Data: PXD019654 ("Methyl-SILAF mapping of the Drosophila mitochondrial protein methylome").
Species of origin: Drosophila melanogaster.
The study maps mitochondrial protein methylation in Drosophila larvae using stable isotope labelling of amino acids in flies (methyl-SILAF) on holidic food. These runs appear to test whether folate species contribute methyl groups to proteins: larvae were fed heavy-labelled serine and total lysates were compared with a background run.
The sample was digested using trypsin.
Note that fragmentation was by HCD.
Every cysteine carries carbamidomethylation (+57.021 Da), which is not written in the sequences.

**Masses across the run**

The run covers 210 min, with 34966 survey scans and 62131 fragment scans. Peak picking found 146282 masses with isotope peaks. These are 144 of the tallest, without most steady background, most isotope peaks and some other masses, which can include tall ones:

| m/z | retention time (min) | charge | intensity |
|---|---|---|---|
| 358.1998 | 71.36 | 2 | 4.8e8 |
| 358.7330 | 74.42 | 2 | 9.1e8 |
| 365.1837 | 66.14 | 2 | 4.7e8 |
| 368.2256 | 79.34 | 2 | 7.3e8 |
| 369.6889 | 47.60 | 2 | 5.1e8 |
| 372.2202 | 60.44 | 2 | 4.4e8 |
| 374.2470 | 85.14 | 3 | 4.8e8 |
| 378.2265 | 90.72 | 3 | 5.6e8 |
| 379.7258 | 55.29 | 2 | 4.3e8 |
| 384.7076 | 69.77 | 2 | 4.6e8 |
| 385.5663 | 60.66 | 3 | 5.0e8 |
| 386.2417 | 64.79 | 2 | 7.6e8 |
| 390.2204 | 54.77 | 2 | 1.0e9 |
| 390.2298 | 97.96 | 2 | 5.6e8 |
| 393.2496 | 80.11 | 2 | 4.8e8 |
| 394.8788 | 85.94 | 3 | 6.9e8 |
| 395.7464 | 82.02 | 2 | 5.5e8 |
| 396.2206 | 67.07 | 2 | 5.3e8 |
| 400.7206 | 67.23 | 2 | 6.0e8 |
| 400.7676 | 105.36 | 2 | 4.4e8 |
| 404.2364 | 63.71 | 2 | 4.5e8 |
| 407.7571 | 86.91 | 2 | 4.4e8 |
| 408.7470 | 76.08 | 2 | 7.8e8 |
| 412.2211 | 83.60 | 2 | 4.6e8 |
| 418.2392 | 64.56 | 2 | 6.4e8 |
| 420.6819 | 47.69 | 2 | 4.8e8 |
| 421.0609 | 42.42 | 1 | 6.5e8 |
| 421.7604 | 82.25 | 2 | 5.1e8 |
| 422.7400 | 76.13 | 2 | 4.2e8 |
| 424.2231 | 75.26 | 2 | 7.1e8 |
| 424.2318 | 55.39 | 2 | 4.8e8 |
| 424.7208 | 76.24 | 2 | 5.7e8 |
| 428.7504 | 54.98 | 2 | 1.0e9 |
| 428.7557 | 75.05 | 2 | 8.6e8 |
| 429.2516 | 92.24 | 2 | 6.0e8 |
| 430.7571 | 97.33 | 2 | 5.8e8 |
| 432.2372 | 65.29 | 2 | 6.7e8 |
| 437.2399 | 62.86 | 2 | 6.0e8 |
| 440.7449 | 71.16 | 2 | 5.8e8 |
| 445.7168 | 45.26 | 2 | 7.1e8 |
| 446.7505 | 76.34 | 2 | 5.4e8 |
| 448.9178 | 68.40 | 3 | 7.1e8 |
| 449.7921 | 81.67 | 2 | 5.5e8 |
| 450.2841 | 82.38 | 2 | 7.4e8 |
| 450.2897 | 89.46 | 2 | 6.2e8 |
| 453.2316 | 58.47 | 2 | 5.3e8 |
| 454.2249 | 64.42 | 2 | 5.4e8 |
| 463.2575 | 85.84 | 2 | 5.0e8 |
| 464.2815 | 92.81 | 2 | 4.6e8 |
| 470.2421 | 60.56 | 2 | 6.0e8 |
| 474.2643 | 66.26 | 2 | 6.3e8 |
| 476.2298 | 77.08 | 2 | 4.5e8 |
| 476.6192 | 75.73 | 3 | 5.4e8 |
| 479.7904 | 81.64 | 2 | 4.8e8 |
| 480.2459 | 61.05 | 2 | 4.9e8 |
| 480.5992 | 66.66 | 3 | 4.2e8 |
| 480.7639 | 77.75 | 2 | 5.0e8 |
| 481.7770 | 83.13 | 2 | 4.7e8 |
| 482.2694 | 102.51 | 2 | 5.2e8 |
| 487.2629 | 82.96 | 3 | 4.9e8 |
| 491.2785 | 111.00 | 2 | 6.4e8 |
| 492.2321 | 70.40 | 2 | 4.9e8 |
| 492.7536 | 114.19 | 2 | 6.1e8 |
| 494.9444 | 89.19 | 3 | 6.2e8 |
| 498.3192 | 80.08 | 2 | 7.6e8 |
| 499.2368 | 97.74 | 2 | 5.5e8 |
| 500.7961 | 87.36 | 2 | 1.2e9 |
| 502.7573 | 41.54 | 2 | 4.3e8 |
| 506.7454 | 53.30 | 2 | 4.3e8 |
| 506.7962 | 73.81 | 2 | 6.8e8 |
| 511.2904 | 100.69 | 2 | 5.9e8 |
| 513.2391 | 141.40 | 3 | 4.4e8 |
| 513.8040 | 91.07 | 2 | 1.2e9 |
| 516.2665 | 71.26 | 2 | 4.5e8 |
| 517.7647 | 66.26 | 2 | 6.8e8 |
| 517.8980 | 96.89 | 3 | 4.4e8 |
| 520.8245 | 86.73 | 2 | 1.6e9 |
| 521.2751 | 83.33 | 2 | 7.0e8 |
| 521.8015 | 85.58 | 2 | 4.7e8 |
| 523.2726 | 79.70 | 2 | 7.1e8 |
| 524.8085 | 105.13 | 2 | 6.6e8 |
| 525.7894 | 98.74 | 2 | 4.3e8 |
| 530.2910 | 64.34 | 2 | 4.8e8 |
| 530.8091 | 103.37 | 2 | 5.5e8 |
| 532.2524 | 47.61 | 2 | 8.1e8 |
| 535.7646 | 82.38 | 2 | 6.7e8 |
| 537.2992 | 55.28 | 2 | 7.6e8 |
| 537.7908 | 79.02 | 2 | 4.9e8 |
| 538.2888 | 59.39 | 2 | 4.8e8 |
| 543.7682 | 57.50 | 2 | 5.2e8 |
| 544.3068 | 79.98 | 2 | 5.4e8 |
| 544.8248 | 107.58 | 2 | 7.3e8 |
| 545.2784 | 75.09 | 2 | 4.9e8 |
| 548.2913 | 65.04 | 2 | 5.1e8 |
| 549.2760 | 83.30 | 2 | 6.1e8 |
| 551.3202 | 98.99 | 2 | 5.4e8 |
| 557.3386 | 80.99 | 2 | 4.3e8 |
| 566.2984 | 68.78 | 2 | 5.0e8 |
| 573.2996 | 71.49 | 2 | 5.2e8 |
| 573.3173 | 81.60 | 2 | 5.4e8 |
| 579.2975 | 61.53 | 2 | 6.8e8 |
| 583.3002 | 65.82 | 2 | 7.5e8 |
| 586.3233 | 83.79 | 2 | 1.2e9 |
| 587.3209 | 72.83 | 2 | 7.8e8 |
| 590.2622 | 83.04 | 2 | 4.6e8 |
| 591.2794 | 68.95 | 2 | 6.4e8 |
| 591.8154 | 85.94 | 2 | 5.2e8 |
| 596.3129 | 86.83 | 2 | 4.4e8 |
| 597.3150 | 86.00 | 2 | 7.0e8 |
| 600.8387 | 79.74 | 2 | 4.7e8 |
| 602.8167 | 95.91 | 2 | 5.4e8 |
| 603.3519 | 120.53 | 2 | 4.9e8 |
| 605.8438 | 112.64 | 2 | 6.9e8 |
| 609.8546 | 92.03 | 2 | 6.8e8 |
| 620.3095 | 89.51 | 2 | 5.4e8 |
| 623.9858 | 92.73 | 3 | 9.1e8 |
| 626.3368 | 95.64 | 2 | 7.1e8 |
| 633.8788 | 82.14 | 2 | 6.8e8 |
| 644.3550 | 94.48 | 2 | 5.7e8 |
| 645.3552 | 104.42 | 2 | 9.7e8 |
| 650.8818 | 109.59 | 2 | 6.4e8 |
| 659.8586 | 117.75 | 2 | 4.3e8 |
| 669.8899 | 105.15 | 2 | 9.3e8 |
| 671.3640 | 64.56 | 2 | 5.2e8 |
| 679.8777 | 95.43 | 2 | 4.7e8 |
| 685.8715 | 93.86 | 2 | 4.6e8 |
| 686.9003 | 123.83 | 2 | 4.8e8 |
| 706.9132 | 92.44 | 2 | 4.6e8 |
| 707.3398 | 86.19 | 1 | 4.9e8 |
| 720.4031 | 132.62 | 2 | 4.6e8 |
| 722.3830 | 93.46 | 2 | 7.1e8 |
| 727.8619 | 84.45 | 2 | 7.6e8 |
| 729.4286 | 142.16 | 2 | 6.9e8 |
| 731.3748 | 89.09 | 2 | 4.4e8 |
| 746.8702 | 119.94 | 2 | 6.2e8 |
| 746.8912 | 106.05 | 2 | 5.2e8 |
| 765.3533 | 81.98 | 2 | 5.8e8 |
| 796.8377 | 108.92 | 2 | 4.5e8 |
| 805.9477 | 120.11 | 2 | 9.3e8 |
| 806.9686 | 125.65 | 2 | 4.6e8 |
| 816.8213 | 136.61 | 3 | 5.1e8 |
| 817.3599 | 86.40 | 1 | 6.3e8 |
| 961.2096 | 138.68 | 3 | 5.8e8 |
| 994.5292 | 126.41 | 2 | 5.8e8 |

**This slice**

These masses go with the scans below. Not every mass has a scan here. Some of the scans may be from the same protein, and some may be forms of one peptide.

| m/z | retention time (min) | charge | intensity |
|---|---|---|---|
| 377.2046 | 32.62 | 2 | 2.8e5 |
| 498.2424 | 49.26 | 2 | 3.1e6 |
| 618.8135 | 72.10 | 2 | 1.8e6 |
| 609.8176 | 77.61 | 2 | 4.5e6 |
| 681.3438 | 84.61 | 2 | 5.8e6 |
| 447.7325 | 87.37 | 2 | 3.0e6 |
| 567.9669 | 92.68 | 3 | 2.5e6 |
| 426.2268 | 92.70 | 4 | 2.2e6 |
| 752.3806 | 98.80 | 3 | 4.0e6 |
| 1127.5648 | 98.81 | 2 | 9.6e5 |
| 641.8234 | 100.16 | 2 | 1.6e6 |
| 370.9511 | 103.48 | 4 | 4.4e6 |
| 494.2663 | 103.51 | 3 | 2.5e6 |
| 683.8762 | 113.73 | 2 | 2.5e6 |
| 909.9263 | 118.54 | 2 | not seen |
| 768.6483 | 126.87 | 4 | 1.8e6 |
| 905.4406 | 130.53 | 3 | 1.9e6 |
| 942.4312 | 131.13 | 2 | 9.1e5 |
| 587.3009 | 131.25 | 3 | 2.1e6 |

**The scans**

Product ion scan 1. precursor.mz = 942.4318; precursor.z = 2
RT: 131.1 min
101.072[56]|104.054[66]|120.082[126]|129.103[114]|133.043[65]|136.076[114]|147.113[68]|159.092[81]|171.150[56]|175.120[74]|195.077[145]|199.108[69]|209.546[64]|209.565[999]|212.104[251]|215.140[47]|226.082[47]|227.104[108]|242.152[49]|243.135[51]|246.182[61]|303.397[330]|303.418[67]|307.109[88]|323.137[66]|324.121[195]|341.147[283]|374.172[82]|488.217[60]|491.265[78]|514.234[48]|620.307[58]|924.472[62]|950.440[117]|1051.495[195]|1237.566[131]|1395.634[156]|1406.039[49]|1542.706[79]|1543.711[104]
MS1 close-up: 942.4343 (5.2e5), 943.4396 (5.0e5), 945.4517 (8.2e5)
Annotated peaks: 104.054 imm(M), 120.082 imm(F), 129.103 y1-H2O, 147.113 y1, 159.092 imm(W), 195.077 b2-NH3, 199.108 internal-PE-CO, 212.104 b2, 227.104 internal-PE, 246.182 y2, 323.137 b3-H2O, 324.121 b3-NH3, 341.147 b3, 374.172 internal-PEF, 488.217 b4, 491.265 y4, 620.307 y5, 950.440 y8, 1051.495 y9, 1237.566 y10, 1395.634 y12, 1542.706 y13, 1543.711 y13 isotope
Candidate: NPEFGTWTGSWENMVK with an M+1 precursor
Assignment confidence: near certain
From: Acyl-coenzyme A oxidase (Acox57D-p, Q7K0I0)

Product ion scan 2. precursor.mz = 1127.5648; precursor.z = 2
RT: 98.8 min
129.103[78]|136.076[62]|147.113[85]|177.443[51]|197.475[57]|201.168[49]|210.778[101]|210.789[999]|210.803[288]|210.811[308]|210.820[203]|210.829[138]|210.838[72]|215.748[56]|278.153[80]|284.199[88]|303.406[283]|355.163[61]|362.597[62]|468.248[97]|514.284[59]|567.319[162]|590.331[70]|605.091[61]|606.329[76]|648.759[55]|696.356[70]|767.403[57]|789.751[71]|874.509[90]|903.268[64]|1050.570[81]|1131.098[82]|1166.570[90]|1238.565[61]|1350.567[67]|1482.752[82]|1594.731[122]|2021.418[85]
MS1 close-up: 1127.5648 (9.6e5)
Annotated peaks: 129.103 y1-H2O, 147.113 y1, 278.153 y2, 284.199 b3, 514.284 b5, 606.329 y5, 1166.570 y11, 1482.752 y14
Candidate: VAIETEETSKDSGSTLTNLMK
Assignment confidence: very likely
From: Uncharacterized protein, isoform B (Abhd18, Q8IQI5)

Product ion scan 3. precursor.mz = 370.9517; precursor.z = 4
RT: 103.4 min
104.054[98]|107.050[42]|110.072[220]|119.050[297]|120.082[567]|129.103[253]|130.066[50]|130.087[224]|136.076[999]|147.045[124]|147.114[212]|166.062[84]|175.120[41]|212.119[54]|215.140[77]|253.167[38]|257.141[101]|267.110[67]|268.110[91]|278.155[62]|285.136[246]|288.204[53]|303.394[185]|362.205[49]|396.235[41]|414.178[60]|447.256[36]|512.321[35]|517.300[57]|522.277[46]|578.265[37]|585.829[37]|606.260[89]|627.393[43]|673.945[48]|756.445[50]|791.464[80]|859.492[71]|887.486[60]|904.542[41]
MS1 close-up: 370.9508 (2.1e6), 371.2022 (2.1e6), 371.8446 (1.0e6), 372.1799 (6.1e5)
Annotated peaks: 104.054 imm(M), 110.072 imm(H), 120.082 imm(F), 129.103 y1-H2O, 130.087 y1-NH3, 136.076 imm(Y), 147.114 y1, 257.141 internal-FH-CO, 267.110 internal-HE, 278.155 y2, 285.136 internal-FH, 396.235 y6 2+, 414.178 internal-FHE, 512.321 internal-EILR, 517.300 y8 2+, 522.277 y4, 585.829 y9 2+, 791.464 y6, 904.542 y7
Candidate: YFHEILRPFMK
Assignment confidence: near certain
From: Acyl-coenzyme A oxidase (Acox57D-p, Q7K0I0)

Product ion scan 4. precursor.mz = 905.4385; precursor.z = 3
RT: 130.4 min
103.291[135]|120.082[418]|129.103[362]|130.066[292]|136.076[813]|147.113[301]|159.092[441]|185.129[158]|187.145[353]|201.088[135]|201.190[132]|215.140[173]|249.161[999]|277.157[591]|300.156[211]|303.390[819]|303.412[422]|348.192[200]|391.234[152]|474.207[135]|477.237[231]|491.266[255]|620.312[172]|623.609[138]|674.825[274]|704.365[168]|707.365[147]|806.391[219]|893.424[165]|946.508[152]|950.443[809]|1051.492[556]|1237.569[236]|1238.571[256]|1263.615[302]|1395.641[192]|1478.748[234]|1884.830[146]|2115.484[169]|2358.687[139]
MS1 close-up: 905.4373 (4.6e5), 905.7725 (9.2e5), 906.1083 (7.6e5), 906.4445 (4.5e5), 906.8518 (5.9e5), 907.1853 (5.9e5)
Annotated peaks: 120.082 imm(F), 129.103 y1-H2O, 136.076 imm(Y), 147.113 y1, 159.092 imm(W), 185.129 internal-LA, 201.088 internal-AE, 249.161 a2, 277.157 b2, 300.156 internal-AEV, 348.192 b3, 474.207 internal-ENMV, 477.237 b4, 491.266 y4, 620.312 y5, 704.365 b6, 806.391 y6, 893.424 y7, 946.508 b8, 950.443 y8, 1051.492 y9, 1237.569 y10, 1238.571 y10 isotope, 1395.641 y12
Candidate: YLAEVQKNPEFGTWTGSWENMVK
Assignment confidence: near certain
From: Acyl-coenzyme A oxidase (Acox57D-p, Q7K0I0)

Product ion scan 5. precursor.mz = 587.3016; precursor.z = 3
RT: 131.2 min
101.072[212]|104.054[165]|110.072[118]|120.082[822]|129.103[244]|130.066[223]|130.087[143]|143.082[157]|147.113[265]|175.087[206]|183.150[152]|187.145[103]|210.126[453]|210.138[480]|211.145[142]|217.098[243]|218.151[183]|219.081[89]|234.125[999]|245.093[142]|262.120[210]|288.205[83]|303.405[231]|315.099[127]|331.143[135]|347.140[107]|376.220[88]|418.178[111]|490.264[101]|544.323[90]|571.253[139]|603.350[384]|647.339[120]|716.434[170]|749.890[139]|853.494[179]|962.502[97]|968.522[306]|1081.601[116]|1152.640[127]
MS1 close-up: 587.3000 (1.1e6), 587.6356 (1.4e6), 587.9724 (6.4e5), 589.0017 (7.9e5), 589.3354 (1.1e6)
Annotated peaks: none made
Candidate: none found

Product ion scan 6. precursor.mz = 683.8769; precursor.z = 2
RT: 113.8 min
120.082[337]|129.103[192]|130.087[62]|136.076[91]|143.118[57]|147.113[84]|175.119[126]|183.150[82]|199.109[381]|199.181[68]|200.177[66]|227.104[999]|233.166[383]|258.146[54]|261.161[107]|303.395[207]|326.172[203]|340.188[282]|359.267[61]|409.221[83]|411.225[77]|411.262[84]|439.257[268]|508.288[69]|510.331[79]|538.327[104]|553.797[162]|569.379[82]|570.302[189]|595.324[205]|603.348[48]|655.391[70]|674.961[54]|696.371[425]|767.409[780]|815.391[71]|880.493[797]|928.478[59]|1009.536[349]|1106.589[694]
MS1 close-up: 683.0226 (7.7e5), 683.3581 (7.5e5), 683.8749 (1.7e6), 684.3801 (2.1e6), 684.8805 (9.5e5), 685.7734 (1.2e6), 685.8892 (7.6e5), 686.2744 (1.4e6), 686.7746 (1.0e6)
Annotated peaks: 120.082 imm(F), 136.076 imm(Y), 175.119 y1, 199.109 internal-PE-CO, 227.104 internal-PE, 233.166 a2, 258.146 internal-SVA, 261.161 b2, 340.188 internal-PEI, 409.221 y3, 411.225 internal-PEIA, 508.288 y4, 553.797 y10 2+, 595.324 y5, 696.371 y6, 767.409 y7, 880.493 y8, 1009.536 y9, 1106.589 y10
Candidate: LFPEIATSVAYR
Assignment confidence: near certain
From: Acyl-coenzyme A oxidase (Acox57D-p, Q7K0I0)

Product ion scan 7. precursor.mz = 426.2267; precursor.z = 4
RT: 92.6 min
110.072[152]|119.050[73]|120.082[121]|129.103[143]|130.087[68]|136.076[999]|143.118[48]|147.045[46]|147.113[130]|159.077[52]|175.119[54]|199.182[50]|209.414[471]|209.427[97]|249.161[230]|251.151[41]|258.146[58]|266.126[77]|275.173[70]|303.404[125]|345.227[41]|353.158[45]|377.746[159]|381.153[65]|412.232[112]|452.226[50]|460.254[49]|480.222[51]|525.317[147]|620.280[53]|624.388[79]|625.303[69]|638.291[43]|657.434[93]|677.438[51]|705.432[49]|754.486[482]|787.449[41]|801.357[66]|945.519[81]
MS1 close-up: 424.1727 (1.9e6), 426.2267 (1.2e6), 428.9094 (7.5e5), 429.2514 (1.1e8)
Annotated peaks: 110.072 imm(H), 129.103 y1-H2O, 130.087 y1-NH3, 136.076 imm(Y), 147.113 y1, 159.077 internal-SA, 249.161 a2, 251.151 internal-LH, 258.146 y2-NH3, 266.126 internal-HQ, 275.173 y2, 381.153 internal-DAGH, 412.232 y3, 525.317 y4, 624.388 y5, 787.449 y6, 945.519 y8
Candidate: YLDAGHVSAYVLHQK with an M+1 precursor
Assignment confidence: near certain
From: Uncharacterized protein, isoform B (Abhd18, Q8IQI5)

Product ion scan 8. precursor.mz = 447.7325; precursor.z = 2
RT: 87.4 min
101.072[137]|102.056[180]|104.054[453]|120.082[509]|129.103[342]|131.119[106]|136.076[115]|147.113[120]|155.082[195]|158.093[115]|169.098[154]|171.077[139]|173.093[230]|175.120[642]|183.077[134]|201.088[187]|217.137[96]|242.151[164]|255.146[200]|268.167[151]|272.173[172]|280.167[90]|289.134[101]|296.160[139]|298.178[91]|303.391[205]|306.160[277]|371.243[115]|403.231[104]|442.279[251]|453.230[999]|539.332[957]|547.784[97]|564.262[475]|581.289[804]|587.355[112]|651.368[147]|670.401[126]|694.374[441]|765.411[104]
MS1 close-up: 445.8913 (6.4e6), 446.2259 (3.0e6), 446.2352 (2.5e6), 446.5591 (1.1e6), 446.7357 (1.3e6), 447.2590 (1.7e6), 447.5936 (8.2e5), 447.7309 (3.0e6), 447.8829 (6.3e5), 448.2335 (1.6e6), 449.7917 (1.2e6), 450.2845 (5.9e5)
Annotated peaks: 101.072 imm(Q), 102.056 a1, 104.054 imm(M), 120.082 imm(F), 158.093 y1-NH3, 173.093 a2, 175.120 y1, 183.077 b2-H2O, 201.088 b2, 242.151 internal-LQ, 289.134 y2-NH3, 296.160 b3-H2O, 306.160 y2, 453.230 y3, 564.262 y4-NH3, 581.289 y4, 694.374 y5, 765.411 y6
Candidate: EALQFMR
Assignment confidence: near certain
From: Uncharacterized protein, isoform B (Abhd18, Q8IQI5)
Probably co-isolated: MLKPTVMPAVPR, charge 3, m/z 447.26; its peaks: 272.173 y2, 371.243 y3, 442.279 y4, 539.332 y5, 670.401 b6

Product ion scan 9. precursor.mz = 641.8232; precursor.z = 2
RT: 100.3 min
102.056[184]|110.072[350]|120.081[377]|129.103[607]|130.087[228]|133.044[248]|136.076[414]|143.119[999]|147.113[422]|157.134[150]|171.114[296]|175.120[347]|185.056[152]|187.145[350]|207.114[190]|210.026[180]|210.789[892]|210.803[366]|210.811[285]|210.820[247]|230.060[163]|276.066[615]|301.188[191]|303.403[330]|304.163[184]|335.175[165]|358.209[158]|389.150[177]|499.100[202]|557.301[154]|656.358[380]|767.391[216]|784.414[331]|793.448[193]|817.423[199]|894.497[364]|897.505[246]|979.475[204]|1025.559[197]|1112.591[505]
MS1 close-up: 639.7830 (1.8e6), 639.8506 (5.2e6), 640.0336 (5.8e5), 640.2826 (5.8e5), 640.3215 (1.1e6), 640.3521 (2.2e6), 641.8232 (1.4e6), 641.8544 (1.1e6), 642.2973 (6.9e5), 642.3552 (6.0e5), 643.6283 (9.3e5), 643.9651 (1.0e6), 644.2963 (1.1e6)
Annotated peaks: 102.056 imm(E), 129.103 y1-H2O, 130.087 y1-NH3, 133.044 a1, 136.076 imm(Y), 147.113 y1, 276.066 b2, 389.150 b3, 793.448 y6, 894.497 y7
Candidate: CDITYEQLIK
Assignment confidence: very likely
From: Uncharacterized protein, isoform B (Abhd18, Q8IQI5)

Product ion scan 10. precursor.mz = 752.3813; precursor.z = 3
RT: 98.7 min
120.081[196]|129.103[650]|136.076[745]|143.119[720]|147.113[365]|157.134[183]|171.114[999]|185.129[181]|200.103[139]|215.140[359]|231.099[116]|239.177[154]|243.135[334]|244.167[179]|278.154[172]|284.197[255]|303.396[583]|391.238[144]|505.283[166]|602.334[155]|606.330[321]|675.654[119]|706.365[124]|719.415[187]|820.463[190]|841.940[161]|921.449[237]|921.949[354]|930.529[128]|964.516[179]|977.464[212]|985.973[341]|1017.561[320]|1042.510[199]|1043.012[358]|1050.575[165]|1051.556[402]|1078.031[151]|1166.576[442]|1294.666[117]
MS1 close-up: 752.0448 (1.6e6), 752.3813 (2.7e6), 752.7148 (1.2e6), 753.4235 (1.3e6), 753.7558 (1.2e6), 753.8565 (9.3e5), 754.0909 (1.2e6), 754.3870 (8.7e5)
Annotated peaks: 129.103 y1-H2O, 143.119 a2, 147.113 y1, 157.134 internal-AI-CO, 171.114 b2, 185.129 internal-AI, 215.140 internal-TL, 231.099 internal-ET, 243.135 internal-IE, 278.154 y2, 284.197 b3, 391.238 y3, 505.283 y4, 606.330 y5, 719.415 y6, 820.463 y7, 921.449 y17 2+, 921.949 y17 2+ isotope, 964.516 y9, 977.464 y18-NH3 2+, 985.973 y18 2+, 1042.510 y19 2+, 1043.012 y19 2+ isotope, 1051.556 y10, 1078.031 y20 2+, 1166.576 y11, 1294.666 y12
Candidate: VAIETEETSKDSGSTLTNLMK with an M+1 precursor
Assignment confidence: near certain
From: Uncharacterized protein, isoform B (Abhd18, Q8IQI5)

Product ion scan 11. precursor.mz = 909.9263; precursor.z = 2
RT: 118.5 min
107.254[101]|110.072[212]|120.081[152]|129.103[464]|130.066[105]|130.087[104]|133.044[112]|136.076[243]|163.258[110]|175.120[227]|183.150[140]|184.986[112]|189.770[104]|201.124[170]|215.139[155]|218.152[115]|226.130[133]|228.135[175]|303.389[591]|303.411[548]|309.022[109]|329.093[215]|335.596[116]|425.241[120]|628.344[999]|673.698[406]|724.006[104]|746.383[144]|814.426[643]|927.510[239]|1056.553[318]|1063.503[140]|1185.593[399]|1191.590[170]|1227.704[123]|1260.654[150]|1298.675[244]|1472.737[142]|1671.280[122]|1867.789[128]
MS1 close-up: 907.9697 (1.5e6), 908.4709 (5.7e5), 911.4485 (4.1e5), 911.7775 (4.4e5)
Annotated peaks: 133.044 imm(C(cam)), 175.120 y1, 329.093 b3-H2O, 628.344 y6, 814.426 y7, 927.510 y8, 1056.553 y9, 1185.593 y10, 1298.675 y11, 1472.737 y13
Candidate: EGCSSLEEIWPGAEVR
Assignment confidence: near certain
From: Uncharacterized protein, isoform B (Abhd18, Q8IQI5)

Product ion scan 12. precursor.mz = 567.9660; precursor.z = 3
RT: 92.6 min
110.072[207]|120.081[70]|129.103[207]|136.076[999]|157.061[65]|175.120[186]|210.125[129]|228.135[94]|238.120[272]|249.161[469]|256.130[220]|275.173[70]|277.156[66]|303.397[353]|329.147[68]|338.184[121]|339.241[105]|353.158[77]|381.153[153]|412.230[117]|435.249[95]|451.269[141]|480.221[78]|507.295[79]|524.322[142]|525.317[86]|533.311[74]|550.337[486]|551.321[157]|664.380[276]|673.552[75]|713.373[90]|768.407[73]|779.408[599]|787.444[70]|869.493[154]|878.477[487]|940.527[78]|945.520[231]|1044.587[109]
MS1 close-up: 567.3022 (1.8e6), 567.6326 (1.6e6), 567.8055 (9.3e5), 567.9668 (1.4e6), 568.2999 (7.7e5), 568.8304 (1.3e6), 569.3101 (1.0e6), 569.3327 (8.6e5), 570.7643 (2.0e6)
Annotated peaks: 110.072 imm(H), 129.103 y1-H2O, 136.076 imm(Y), 249.161 a2, 275.173 y2, 277.156 b2, 381.153 internal-DAGH, 412.230 y3, 525.317 y4, 787.444 y6, 945.520 y8, 1044.587 y9
Candidate: YLDAGHVSAYVLHQK with an M+1 precursor
Assignment confidence: very likely
From: Uncharacterized protein, isoform B (Abhd18, Q8IQI5)

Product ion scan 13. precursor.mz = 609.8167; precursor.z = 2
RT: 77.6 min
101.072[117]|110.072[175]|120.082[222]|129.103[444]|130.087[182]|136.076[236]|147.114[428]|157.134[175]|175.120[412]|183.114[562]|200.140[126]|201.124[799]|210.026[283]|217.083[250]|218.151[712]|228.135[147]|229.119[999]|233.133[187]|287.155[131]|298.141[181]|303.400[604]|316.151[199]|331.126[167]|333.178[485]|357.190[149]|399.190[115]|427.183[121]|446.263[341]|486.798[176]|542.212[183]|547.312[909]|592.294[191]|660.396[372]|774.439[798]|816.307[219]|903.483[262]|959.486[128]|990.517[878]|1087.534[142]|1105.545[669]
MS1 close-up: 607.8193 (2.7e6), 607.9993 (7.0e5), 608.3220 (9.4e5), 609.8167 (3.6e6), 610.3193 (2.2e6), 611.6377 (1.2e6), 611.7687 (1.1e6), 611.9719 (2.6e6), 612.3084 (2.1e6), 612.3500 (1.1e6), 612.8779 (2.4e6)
Annotated peaks: 129.103 y1-H2O, 130.087 y1-NH3, 147.114 y1, 200.140 y2-H2O, 201.124 a2, 217.083 internal-SE, 218.151 y2, 228.135 internal-NL, 229.119 b2, 298.141 b3-H2O, 316.151 b3, 331.126 internal-SEN, 333.178 y3, 427.183 b4-H2O, 446.263 y4, 542.212 b5-NH3, 547.312 y5, 660.396 y6, 774.439 y7, 903.483 y8, 990.517 y9, 1087.534 y10-H2O, 1105.545 y10
Candidate: LDSENLTIDAK
Assignment confidence: near certain
From: Uncharacterized protein, isoform B (Abhd18, Q8IQI5)

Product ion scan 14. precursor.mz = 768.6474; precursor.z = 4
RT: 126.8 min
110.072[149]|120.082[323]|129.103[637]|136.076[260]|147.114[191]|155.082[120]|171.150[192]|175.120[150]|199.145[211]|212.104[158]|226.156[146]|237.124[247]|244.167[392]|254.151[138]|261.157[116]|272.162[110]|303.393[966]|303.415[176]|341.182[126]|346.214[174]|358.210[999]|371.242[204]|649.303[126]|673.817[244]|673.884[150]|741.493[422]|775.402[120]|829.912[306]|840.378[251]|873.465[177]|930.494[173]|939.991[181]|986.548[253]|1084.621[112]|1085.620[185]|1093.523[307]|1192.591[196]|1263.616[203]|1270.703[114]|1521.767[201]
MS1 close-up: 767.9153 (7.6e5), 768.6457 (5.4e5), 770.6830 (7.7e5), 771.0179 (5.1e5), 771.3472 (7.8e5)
Annotated peaks: 110.072 imm(H), 120.082 imm(F), 129.103 y1-H2O, 147.114 y1, 254.151 internal-PGV, 261.157 y2, 341.182 y3-NH3, 358.210 y3, 840.378 b7, 939.991 y16 2+, 1093.523 b10, 1192.591 b11
Candidate: TPMELHMPGVVPEESQQAHFQLLIPNK with an M+1 precursor
Assignment confidence: toss-up
From: Uncharacterized protein, isoform B (Abhd18, Q8IQI5), if the peptide is right

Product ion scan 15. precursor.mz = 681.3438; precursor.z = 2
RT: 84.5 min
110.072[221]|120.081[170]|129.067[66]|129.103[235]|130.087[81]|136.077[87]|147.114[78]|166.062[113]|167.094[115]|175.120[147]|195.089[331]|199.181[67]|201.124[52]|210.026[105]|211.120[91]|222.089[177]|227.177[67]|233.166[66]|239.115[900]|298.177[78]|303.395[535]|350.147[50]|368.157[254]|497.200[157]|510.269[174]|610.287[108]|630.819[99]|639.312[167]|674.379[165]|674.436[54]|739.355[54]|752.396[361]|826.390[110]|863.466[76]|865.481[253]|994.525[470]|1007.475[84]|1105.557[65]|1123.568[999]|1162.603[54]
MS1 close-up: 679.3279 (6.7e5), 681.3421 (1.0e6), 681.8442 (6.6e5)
Annotated peaks: 110.072 imm(H), 120.081 imm(F), 175.120 y1, 199.181 internal-II-CO, 211.120 a2, 227.177 internal-II, 239.115 b2, 350.147 b3-H2O, 368.157 b3, 497.200 b4, 510.269 y4, 610.287 b5, 630.819 y10 2+, 639.312 y5, 752.396 y6, 865.481 y7, 994.525 y8, 1105.557 y9-H2O, 1123.568 y9
Candidate: THEEIIEFSTR
Assignment confidence: near certain
From: Acyl-coenzyme A oxidase (Acox57D-p, Q7K0I0)

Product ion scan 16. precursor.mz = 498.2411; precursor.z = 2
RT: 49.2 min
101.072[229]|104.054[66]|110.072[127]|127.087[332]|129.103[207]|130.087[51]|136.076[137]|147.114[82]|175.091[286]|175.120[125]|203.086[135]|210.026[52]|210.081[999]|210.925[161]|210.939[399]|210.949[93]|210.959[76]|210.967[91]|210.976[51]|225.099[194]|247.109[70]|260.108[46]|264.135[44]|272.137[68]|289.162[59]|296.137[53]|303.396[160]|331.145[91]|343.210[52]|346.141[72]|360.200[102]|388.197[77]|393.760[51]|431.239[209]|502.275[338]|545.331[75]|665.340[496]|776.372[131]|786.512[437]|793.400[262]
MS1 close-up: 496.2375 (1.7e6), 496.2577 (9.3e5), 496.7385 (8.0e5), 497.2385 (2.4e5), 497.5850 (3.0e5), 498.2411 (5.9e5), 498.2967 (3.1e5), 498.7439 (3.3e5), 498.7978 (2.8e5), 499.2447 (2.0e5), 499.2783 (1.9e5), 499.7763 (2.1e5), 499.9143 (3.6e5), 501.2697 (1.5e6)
Annotated peaks: 101.072 imm(Q), 104.054 imm(M), 136.076 imm(Y), 175.091 a2, 175.120 y1, 203.086 b2, 272.137 y2-NH3, 289.162 y2, 331.145 b3, 360.200 y3, 431.239 y4, 502.275 y5, 665.340 y6, 776.372 y7-NH3, 793.400 y7
Candidate: AMQYAAANR
Assignment confidence: near certain
From: Acyl-coenzyme A oxidase (Acox57D-p, Q7K0I0)

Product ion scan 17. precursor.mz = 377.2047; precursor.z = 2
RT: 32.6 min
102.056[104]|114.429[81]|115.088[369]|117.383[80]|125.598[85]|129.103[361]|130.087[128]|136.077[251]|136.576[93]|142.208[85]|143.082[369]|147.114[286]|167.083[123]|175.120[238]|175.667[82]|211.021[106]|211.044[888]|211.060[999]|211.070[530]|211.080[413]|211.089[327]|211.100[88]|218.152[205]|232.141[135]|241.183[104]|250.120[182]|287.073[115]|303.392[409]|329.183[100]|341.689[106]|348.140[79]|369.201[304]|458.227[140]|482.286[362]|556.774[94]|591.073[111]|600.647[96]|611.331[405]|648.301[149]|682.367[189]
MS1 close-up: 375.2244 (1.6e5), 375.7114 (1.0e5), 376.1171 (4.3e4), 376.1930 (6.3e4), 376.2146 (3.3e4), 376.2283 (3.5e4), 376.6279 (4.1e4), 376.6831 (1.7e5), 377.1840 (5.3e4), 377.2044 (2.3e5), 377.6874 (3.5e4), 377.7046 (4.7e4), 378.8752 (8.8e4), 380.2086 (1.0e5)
Annotated peaks: 102.056 imm(E), 115.088 a2, 143.082 b2, 175.120 y1, 232.141 y2, 341.689 y6 2+, 369.201 y3, 482.286 y4, 611.331 y5, 682.367 y6
Candidate: AAELHGR
Assignment confidence: near certain
From: Acyl-coenzyme A oxidase (Acox57D-p, Q7K0I0)

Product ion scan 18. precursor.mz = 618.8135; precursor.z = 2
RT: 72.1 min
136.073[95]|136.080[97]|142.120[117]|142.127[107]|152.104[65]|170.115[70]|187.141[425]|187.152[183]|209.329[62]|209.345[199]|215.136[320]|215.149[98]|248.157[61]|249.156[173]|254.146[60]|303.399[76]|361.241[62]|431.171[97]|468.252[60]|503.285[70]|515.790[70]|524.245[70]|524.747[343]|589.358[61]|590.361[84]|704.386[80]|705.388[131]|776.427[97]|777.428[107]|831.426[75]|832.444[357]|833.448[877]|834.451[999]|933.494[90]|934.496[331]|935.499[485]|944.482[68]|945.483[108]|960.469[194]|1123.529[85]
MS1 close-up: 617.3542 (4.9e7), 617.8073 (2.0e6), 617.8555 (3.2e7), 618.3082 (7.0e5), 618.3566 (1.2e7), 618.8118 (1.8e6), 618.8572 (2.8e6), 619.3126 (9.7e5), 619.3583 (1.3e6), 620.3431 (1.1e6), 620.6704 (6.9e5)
Annotated peaks: 136.073 imm(Y), 249.156 a2, 503.285 y5, 831.426 y8, 960.469 y9, 1123.529 y10
Candidate: IYENDVGEGLK
Assignment confidence: very likely
From: Uncharacterized protein, isoform B (Abhd18, Q8IQI5)

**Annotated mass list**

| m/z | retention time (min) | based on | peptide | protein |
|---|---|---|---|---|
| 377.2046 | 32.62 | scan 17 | AAELHGR | Acox57D-p |
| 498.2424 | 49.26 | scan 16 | AMQYAAANR | Acox57D-p |
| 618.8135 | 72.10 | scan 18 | IYENDVGEGLK | Abhd18 |
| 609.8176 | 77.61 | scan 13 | LDSENLTIDAK | Abhd18 |
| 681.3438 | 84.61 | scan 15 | THEEIIEFSTR | Acox57D-p |
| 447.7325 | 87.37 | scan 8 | EALQFMR | Abhd18 |
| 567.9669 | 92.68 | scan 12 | YLDAGHVSAYVLHQK with an M+1 precursor | Abhd18 |
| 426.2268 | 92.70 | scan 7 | YLDAGHVSAYVLHQK with an M+1 precursor | Abhd18 |
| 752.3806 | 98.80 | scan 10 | VAIETEETSKDSGSTLTNLMK with an M+1 precursor | Abhd18 |
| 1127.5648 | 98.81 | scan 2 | VAIETEETSKDSGSTLTNLMK | Abhd18 |
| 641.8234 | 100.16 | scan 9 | CDITYEQLIK | Abhd18 |
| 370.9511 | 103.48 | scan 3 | YFHEILRPFMK | Acox57D-p |
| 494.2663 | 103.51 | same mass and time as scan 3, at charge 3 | YFHEILRPFMK | Acox57D-p |
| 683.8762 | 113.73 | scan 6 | LFPEIATSVAYR | Acox57D-p |
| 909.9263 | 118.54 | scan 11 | EGCSSLEEIWPGAEVR | Abhd18 |
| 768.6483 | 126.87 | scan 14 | TPMELHMPGVVPEESQQAHFQLLIPNK with an M+1 precursor (uncertain) | Abhd18, if the peptide is right |
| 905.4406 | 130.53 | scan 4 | YLAEVQKNPEFGTWTGSWENMVK | Acox57D-p |
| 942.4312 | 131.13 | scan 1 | NPEFGTWTGSWENMVK with an M+1 precursor | Acox57D-p |
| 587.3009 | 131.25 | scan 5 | no label | - |

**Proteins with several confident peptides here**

- Scans 1, 3, 4, 6, 15, 16 and 17: 7 peptides of Acyl-coenzyme A oxidase (Acox57D-p, Q7K0I0). These scans cover residues 67-77, 351-362, 474-505, 537-543 and 664-674 of its 677 residues.
- Scans 2, 7, 8, 9, 10, 11, 12, 13 and 18: 7 peptides of Uncharacterized protein, isoform B (Abhd18, Q8IQI5). These scans cover residues 334-344, 351-371, 396-402, 437-467 and 483-503 of its 510 residues. Scan 14 may belong here too.